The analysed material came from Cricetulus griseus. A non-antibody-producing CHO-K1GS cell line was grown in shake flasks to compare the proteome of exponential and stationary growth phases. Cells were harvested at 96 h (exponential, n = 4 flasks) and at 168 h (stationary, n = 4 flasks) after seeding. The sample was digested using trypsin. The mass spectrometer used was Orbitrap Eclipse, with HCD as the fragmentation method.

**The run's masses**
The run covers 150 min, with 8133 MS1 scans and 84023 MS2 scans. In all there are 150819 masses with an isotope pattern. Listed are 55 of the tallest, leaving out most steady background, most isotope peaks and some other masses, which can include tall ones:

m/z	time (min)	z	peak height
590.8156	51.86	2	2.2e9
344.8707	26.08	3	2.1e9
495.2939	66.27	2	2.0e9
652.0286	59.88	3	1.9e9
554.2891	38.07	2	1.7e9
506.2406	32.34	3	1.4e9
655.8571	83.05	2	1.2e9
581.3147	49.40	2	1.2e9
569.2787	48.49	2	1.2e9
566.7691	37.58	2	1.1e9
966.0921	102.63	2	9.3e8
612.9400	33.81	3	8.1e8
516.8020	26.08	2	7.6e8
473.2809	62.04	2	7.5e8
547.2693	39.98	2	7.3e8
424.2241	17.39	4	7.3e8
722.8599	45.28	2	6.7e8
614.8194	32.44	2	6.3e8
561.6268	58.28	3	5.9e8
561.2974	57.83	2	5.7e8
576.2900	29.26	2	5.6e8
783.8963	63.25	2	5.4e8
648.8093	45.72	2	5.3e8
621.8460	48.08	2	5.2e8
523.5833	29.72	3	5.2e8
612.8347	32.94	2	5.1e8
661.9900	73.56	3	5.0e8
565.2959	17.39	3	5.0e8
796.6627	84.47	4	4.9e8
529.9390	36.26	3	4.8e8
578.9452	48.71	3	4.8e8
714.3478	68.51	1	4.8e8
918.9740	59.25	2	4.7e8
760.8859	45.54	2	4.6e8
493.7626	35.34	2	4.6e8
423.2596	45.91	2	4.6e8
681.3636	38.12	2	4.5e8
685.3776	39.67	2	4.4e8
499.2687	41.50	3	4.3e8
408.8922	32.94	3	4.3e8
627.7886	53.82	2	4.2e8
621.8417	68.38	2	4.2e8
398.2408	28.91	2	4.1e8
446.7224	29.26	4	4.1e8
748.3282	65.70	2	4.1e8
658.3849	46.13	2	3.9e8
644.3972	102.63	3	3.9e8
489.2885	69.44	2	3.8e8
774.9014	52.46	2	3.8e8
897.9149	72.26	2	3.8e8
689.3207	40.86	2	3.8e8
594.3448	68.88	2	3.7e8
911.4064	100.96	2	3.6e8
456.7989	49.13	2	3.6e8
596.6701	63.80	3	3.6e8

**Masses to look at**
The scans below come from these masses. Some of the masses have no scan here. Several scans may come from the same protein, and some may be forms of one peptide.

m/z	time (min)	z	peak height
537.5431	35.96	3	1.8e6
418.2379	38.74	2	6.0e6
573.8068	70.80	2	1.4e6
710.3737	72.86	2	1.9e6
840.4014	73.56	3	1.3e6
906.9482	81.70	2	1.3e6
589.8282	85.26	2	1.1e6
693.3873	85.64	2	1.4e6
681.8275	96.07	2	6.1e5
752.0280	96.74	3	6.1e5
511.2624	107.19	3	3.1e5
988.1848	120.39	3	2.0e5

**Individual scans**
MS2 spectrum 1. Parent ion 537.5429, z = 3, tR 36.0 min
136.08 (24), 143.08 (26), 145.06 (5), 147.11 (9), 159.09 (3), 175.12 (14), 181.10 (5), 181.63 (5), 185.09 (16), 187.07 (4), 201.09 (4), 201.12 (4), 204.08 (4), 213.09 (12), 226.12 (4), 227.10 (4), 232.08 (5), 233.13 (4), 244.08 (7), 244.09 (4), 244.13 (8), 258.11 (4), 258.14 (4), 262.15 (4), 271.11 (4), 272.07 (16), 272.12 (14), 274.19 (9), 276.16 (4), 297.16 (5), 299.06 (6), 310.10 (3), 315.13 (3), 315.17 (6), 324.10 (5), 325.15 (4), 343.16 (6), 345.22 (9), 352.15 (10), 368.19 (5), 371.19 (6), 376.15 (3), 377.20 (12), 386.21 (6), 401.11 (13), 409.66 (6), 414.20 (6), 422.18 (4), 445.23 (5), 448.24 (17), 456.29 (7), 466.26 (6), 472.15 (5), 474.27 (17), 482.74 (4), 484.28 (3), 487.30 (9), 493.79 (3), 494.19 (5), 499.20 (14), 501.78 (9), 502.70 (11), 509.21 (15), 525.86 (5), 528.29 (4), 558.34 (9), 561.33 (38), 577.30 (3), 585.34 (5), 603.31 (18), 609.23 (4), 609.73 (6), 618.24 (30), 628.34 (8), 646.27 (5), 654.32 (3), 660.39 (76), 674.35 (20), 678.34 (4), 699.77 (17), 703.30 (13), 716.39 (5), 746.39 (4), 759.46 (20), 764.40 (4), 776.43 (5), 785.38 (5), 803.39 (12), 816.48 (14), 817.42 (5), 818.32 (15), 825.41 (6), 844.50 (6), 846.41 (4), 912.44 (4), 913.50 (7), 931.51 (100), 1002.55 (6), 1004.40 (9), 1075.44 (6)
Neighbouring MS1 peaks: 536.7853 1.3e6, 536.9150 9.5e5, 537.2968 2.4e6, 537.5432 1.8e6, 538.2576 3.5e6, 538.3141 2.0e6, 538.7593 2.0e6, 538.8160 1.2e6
Call: DPYC[+57.0215]AWDGHSC[+57.0215]SR [99%]
Peak assignments:
y1 175.12
y2 262.15
y3 422.18
y4 509.21
y5 646.27
y6 703.30
y6++ 352.15
y7 818.32
y7++ 409.66
y8 1004.40
y8++ 502.70
y9 1075.44
y10++ 618.24
y11++ 699.77
y12+++ 499.20
b2 213.09
b3 376.15
y5-NH3++ 315.13
y8-NH3++ 494.19
y10-H2O++ 609.23
y10-NH3++ 609.73
a2 185.09
immonium Y 136.08
immonium W 159.09

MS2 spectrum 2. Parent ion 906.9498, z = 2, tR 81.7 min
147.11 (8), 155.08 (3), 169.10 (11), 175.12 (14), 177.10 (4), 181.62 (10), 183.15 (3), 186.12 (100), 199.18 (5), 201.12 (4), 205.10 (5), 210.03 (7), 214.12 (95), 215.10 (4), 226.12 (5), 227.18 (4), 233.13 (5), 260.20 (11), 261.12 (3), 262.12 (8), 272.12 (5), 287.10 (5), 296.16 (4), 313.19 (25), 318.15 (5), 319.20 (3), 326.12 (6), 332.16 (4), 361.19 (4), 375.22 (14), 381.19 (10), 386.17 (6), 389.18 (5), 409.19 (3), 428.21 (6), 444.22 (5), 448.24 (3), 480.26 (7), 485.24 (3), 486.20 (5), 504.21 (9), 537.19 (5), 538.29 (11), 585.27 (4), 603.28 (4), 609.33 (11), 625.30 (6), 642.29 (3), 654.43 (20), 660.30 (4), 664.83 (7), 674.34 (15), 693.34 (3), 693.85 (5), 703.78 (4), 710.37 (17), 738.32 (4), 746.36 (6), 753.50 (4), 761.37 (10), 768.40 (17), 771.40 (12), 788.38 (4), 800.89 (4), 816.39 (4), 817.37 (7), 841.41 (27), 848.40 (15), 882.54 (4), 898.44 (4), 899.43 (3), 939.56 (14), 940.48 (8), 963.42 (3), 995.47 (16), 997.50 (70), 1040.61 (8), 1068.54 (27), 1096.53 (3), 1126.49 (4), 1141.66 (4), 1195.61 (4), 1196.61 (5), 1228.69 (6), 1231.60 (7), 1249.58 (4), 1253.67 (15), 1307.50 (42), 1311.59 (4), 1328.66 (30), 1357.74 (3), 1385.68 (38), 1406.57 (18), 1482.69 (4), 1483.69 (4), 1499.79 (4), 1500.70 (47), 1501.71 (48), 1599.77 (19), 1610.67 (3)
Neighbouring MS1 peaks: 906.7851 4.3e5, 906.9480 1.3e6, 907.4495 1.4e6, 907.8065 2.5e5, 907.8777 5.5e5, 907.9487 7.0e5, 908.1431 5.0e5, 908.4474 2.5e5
Call: NVVDGPYAGVMTAYDLK [99%]
Peak assignments:
y1 147.11
y2 260.20
y3 375.22
y4 538.29
y5 609.33
y6 710.37
y7 841.41
y8 940.48
y9 997.50
y10 1068.54
y11 1231.60
y12 1328.66
y12++ 664.83
y13 1385.68
y13++ 693.34
y14 1500.70
y15 1599.77
b2 214.12
b3 313.19
b4 428.21
b5 485.24
b8 816.39
y14-H2O 1482.69
y14-NH3 1483.69
b3-NH3 296.16
a2 186.12
p-NH3++ 898.44
internal-GP 155.08
internal-VD 215.10
internal-PY-CO 233.13
internal-PY 261.12
internal-VDG 272.12
internal-GPY 318.15
internal-PYA 332.16
internal-GPYA 389.18
y13++ isotope 693.85
y14 isotope 1501.71

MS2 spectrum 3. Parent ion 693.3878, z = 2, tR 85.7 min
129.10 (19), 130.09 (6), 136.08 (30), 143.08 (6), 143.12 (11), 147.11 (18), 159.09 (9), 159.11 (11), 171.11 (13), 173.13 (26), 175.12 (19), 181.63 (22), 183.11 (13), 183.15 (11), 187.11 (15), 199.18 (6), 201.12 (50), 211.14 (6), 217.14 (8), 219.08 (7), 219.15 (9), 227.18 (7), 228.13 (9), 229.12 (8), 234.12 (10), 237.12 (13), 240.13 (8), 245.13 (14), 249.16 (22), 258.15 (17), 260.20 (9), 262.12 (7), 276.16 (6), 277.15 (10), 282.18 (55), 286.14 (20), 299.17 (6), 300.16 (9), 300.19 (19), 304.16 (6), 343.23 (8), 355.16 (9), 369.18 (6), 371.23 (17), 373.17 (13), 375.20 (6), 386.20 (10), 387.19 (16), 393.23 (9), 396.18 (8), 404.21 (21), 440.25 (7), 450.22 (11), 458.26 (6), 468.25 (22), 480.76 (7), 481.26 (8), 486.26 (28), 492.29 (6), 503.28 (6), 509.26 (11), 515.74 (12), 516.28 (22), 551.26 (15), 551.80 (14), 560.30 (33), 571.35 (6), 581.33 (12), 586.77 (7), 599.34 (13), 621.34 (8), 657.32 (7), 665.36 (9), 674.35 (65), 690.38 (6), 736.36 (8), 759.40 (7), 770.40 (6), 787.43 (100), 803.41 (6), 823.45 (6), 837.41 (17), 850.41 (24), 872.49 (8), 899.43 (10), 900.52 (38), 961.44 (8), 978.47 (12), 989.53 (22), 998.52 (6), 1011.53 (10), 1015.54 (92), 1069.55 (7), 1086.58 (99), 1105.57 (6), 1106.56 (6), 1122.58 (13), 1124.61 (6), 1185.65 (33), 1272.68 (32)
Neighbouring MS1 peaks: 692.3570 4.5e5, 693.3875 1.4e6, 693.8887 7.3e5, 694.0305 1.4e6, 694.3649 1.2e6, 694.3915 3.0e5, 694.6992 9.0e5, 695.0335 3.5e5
Call: ISVADIINGVQEK [99%]
Peak assignments:
y1 147.11
y2 276.16
y3 404.21
y4 503.28
y5 560.30
y6 674.35
y7 787.43
y8 900.52
y9 1015.54
y10 1086.58
y11 1185.65
y12 1272.68
b2 201.12
b3 300.19
b4 371.23
b5 486.26
b6 599.34
y1-H2O 129.10
y1-NH3 130.09
y2-H2O 258.15
y3-H2O 386.20
y3-NH3 387.19
y6-NH3 657.32
y7-NH3 770.40
y9-NH3 998.52
y10-NH3 1069.55
b2-H2O 183.11
b3-H2O 282.18
b5-H2O 468.25
b6-H2O 581.33
a2 173.13
a4 343.23
a5 458.26
a6 571.35
internal-VA-CO 143.12
internal-SV-CO 159.11
internal-VA 171.11
internal-SV 187.11
internal-II-CO 199.18
internal-II 227.18
internal-IN 228.13
internal-DI 229.12
internal-VAD 286.14
internal-ADI 300.16
internal-SVAD 373.17

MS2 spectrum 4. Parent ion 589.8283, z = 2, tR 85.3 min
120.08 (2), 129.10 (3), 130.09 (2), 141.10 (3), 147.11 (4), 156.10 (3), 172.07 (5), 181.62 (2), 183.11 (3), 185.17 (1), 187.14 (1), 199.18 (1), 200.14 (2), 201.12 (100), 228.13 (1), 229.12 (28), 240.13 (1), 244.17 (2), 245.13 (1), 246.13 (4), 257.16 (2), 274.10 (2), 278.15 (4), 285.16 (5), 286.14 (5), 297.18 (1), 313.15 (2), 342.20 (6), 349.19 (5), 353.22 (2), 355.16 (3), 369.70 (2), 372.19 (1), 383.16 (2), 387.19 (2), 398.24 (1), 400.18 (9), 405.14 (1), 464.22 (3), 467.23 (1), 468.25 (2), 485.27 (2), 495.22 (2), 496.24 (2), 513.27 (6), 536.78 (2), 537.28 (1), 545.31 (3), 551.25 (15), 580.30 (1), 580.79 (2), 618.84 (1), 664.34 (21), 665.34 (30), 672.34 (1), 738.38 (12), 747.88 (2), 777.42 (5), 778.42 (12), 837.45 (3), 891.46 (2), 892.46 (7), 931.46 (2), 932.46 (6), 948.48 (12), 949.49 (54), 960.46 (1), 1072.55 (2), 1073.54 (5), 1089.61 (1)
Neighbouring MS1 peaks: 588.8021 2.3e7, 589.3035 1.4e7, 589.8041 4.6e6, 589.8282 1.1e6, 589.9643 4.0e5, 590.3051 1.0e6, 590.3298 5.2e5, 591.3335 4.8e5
Call: DILVPSFYPK [98%]
Peak assignments:
y1 147.11
y2 244.17
y6 738.38
y6++ 369.70
y7 837.45
b2 229.12
b3 342.20
y1-H2O 129.10
y1-NH3 130.09
y4-NH3 537.28
a2 201.12
internal-PSFY 495.22
immonium F 120.08
Probably co-isolated: DIGNIISDAMK/2 at m/z 588.80, with y2 278.15, b3 286.14, y3 349.19, b4 400.18, y4 464.22, b5 513.27, y5 551.25, y6 664.34, y7 777.42, y8 891.46, y9 948.48

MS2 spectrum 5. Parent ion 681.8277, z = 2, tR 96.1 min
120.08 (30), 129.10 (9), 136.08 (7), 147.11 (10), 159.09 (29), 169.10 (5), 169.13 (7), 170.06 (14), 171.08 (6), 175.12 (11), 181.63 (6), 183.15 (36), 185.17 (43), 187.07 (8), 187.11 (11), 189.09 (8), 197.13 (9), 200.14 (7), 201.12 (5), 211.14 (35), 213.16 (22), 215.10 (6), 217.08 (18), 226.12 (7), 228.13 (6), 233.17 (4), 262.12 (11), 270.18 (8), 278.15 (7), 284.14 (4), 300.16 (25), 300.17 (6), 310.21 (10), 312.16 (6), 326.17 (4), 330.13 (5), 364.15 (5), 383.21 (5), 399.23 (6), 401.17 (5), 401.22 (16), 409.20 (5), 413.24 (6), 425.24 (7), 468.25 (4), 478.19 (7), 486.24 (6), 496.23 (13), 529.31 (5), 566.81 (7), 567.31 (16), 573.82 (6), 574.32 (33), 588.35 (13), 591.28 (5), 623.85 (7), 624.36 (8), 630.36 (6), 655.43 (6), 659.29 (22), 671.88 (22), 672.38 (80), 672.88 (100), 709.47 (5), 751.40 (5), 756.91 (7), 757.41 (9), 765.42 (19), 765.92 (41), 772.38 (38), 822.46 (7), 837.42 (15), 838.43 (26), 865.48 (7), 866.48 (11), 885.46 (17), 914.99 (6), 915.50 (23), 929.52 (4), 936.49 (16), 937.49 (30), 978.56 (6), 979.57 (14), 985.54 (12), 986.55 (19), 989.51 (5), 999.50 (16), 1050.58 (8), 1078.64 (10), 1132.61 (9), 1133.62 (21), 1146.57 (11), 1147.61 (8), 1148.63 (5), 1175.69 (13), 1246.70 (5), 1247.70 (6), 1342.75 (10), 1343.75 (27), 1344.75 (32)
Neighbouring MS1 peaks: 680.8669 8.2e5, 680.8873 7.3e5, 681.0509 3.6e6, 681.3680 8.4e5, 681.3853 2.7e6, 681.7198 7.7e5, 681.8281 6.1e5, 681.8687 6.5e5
Call: TDFNILYSMMK [99%]
Peak assignments:
y1 147.11
y2 278.15
y3 409.20
y4 496.23
y5 659.29
y6 772.38
y7 885.46
y8 999.50
y9 1146.57
b2 217.08
b3 364.15
b4 478.19
b5 591.28
y1-H2O 129.10
a2 189.09
immonium F 120.08
immonium Y 136.08
Probably co-isolated: VLGELWPLFGGQLTKPER/3 at m/z 680.72, with y1 175.12, b2 213.16, b3 270.18, b4 399.23, y3 401.22, y4 529.31, y5 630.36, y9 985.54, y10 1132.61, y12 1342.75

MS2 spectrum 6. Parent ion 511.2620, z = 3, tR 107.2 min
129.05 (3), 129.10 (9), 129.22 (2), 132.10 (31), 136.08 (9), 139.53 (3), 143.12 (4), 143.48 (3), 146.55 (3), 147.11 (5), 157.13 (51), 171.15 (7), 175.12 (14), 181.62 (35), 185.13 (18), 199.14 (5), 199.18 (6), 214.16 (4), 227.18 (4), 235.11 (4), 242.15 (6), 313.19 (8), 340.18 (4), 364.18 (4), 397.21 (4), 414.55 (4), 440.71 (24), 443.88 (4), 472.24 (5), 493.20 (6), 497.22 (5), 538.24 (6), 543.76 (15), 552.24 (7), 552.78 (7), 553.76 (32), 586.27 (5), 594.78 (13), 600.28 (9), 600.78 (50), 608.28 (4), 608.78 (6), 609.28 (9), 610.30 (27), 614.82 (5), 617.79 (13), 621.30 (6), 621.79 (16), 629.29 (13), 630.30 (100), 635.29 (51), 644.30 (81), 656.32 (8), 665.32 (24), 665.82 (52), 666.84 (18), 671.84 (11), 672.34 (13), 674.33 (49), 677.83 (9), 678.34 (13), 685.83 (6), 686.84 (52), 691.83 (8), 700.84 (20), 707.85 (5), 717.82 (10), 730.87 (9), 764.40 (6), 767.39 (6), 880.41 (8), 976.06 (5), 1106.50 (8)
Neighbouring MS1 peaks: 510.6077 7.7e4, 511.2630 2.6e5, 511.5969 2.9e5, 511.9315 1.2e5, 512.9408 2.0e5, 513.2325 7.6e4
Call: not identified

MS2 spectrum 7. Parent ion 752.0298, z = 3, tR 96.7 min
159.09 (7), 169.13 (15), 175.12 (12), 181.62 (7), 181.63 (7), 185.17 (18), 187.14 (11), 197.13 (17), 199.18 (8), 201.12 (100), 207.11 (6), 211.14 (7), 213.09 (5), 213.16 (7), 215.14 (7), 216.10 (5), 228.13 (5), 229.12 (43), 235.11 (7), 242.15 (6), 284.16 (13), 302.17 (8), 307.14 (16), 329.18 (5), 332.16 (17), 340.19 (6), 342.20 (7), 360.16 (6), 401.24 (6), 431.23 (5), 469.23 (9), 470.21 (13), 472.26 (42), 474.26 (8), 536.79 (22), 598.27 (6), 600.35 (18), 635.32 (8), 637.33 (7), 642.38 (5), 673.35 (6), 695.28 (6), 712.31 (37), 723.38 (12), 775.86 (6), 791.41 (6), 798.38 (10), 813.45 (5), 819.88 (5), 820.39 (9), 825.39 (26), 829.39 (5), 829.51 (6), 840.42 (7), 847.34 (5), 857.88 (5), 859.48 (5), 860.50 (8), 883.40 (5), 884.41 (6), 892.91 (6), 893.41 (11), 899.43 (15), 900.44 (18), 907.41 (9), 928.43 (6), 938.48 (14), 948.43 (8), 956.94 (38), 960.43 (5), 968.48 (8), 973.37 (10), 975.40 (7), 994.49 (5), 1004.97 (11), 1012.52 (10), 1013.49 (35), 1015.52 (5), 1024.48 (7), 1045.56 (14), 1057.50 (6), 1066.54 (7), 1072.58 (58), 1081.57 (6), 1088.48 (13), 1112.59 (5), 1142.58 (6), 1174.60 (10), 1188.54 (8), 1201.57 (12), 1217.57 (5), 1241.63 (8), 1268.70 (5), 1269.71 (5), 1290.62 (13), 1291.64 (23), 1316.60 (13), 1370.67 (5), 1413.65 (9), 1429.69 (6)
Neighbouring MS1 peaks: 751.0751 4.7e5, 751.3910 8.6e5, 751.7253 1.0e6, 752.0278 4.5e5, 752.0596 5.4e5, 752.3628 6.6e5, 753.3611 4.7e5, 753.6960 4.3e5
Call: DILGAFSHSEMQLINQYC[+57.0215]K [99%]
Peak assignments:
y2 307.14
y3 470.21
y4 598.27
y5 712.31
y6 825.39
y7 938.48
y8 1066.54
y11 1413.65
y12++ 775.86
y14++ 892.91
y15++ 928.43
y16++ 956.94
y17++ 1013.49
b2 229.12
b3 342.20
b10 1057.50
b11 1188.54
b12 1316.60
b13 1429.69
y5-NH3 695.28
y16-NH3++ 948.43
y17-NH3++ 1004.97
a2 201.12
internal-LGA 242.15
y14++ isotope 893.41
Probably co-isolated: SFPVPDFIPSQLR/2 at m/z 751.91, with y1 175.12, b2 235.11, b3 332.16, b4 431.23, y5 600.35, y7 860.50, y9 1072.58, y11 1268.70

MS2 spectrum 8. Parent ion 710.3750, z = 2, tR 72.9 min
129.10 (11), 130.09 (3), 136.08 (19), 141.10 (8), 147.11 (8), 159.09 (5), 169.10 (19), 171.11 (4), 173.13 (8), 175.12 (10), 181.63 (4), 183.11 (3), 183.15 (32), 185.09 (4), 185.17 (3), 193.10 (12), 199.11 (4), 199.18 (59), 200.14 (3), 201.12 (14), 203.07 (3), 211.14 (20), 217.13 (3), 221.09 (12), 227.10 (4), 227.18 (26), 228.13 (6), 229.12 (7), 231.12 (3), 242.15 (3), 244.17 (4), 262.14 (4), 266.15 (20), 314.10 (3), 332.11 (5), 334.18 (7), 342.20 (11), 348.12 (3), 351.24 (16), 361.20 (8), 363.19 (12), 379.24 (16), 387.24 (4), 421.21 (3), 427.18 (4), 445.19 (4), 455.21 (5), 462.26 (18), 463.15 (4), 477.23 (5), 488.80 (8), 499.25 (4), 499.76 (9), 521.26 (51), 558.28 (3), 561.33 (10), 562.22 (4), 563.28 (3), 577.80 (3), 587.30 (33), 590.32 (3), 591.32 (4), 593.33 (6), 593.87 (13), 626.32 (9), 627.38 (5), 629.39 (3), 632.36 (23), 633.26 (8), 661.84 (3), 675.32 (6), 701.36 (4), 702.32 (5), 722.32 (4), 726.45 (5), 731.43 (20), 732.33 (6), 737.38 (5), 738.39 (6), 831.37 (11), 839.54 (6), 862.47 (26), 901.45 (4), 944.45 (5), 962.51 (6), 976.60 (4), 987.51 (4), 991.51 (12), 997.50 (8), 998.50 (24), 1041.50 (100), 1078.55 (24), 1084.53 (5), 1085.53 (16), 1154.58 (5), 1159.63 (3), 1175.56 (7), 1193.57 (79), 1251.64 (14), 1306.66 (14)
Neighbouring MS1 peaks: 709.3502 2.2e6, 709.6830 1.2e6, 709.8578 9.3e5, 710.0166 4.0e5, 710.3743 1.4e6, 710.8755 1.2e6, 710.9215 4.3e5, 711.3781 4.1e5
Call: ILDSEMVAVVTDK [99%]
Peak assignments:
y1 147.11
y2 262.14
y3 363.19
y4 462.26
y5 561.33
y6 632.36
y7 731.43
y8 862.47
y9 991.51
y10 1078.55
y11 1193.57
y12 1306.66
b2 227.18
b3 342.20
b5 558.28
y1-H2O 129.10
y1-NH3 130.09
y11-H2O 1175.56
a2 199.18
internal-DSE-H2O 314.10
internal-DSE 332.11
internal-SEM 348.12
internal-LDSE 445.19
internal-DSEM 463.15

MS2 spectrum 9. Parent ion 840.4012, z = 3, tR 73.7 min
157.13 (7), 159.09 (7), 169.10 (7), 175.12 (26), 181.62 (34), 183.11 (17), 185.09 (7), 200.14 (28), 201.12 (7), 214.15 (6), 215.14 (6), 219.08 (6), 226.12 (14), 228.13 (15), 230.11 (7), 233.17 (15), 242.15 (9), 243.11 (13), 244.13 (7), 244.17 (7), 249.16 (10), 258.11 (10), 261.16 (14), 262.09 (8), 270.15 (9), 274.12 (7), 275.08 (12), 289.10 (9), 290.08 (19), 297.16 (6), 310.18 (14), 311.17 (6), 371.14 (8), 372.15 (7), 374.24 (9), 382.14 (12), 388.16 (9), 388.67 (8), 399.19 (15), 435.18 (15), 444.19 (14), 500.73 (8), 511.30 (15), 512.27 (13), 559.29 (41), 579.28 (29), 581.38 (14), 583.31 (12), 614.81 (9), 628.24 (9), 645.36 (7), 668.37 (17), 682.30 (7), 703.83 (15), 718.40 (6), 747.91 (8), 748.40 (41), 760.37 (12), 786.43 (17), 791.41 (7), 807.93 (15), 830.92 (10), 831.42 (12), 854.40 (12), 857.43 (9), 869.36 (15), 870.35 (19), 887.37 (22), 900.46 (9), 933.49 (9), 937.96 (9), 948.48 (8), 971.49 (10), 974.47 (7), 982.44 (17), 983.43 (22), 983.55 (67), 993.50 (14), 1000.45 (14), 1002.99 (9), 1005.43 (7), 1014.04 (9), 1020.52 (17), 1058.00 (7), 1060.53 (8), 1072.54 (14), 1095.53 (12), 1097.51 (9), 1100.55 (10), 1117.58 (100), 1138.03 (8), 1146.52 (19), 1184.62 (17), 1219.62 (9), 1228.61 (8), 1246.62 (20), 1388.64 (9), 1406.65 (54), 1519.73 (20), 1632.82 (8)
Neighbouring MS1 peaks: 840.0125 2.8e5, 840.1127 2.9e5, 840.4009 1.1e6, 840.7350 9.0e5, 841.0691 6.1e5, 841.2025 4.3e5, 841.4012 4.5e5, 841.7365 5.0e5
Call: QVC[+57.0215]QENQLIC[+57.0215]EPSFFQHLNK [99%]
Peak assignments:
y2 261.16
y3 374.24
y4 511.30
y6 786.43
y7 933.49
y8 1020.52
y9 1117.58
y9++ 559.29
y10 1246.62
y11 1406.65
y11++ 703.83
y12 1519.73
y12++ 760.37
y13 1632.82
y15++ 937.96
y18++ 1146.52
b2 228.13
b3 388.16
b7 887.37
b8 1000.45
y2-NH3 244.13
y9-NH3 1100.55
y10-H2O 1228.61
y10-H2O++ 614.81
y11-H2O 1388.64
y17-NH3++ 1058.00
b3-NH3 371.14
b5-NH3 628.24
b7-H2O 869.36
b8-H2O 982.44
b8-NH3 983.43
b9-H2O 1095.53
a2 200.14
internal-PS 185.09
internal-QL-CO 214.15
internal-QE-CO 230.11
internal-QL 242.15
internal-NQ 243.11
internal-QE 258.11
internal-C[+57.0215]E-CO 262.09
internal-IC[+57.0215] 274.12
internal-C[+57.0215]Q 289.10
internal-C[+57.0215]E 290.08
internal-QEN 372.15

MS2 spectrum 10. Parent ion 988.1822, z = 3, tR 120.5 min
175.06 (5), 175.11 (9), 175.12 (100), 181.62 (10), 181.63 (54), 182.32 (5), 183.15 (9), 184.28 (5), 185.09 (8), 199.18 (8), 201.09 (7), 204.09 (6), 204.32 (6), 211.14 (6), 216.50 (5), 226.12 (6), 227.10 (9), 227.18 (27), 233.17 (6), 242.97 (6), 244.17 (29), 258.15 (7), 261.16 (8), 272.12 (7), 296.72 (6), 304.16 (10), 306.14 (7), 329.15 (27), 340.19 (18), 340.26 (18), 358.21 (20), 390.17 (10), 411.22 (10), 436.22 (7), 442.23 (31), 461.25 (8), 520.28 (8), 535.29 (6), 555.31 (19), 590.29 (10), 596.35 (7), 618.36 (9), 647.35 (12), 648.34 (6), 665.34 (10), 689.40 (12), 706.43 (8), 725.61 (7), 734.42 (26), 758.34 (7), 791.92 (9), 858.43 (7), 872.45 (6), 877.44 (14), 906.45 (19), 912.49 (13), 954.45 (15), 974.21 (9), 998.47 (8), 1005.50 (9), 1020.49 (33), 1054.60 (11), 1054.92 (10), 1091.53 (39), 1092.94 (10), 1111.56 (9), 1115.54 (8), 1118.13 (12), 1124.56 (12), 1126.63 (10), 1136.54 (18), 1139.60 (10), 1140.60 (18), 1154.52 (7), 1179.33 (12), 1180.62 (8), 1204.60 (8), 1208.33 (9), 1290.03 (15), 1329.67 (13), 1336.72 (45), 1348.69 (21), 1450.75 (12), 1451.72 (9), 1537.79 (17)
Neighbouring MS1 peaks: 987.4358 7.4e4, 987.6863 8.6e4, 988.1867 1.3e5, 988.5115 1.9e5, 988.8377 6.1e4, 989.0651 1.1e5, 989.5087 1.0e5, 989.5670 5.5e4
Call: LFVGLGFPYEGPAPLEAIANGC[+57.0215]AFLNPK [90%]
Peak assignments:
y2 244.17
y3 358.21
y5 618.36
y6 689.40
y8 906.45
y9 1020.49
y10 1091.53
b2 261.16
b7 734.42
b13 1348.69
a2 233.17
a7 706.43
internal-GPA 226.12
internal-PLE 340.19
internal-PYE 390.17
internal-APLE 411.22

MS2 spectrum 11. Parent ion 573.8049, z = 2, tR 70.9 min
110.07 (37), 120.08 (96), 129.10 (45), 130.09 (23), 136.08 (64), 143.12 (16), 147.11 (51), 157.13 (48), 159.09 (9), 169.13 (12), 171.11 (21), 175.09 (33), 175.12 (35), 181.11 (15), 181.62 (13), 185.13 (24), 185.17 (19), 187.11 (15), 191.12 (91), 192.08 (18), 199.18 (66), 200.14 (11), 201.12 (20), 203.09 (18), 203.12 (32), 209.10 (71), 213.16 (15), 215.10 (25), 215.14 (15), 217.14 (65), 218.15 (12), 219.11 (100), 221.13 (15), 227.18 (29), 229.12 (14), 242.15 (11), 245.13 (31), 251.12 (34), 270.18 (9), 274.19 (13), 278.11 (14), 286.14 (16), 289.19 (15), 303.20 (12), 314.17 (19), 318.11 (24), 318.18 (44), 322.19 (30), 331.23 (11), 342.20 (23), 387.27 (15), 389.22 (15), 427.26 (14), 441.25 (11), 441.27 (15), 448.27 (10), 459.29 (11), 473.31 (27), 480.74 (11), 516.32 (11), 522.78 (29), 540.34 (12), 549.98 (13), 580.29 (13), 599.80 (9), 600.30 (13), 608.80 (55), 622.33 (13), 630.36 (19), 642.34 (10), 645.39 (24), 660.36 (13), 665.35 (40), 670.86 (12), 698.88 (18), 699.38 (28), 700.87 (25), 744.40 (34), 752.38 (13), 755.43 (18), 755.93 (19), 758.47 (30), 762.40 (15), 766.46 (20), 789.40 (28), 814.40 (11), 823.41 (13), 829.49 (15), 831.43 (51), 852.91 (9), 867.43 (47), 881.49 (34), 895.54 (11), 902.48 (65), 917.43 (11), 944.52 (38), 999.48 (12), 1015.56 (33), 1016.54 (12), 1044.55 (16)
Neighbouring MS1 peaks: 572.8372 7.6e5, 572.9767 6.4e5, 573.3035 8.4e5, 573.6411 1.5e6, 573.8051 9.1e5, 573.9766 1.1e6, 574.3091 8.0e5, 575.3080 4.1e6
Call: MADAWIQAIK [85%]; MADAWIQIAK [5%]
Peak assignments for the first candidate:
y1 147.11
y3 331.23
y4 459.29
y7 829.49
y8 944.52
y9 1015.56
b2 203.09
b3 318.11
y1-H2O 129.10
y1-NH3 130.09
a2 175.09
immonium W 159.09

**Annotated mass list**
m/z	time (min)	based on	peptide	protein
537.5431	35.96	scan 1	DPYC[+57.0215]AWDGHSC[+57.0215]SR	Sema3c
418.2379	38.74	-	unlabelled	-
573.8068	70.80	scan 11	MADAWIQAIK	MGAT5
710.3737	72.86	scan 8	ILDSEMVAVVTDK	Sema3c
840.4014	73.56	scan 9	QVC[+57.0215]QENQLIC[+57.0215]EPSFFQHLNK	MGAT5
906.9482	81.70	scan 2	NVVDGPYAGVMTAYDLK	MGAT5
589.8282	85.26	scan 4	DILVPSFYPK	MGAT5
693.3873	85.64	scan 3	ISVADIINGVQEK	MGAT5
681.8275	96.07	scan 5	TDFNILYSMMK	MGAT5
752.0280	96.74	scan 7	DILGAFSHSEMQLINQYC[+57.0215]K	Sema3c
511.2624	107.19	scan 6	unlabelled	-
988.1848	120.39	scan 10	LFVGLGFPYEGPAPLEAIANGC[+57.0215]AFLNPK	MGAT5

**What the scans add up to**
- Scans 1, 7 and 8: 3 peptides of Semaphorin-3C (Sema3c, A0A8C2MAL7). These scans cover residues 537-549, 669-681 and 700-718 of its 759 residues.
- Scans 2, 3, 4, 5, 9, 10 and 11: 7 peptides of Alpha-1,6-mannosylglycoprotein 6-beta-N-acetylglucosaminyltransferase A (MGAT5, P97259). These scans cover residues 67-83, 131-143, 219-229, 244-253, 510-537, 650-669 and 688-697 of its 740 residues.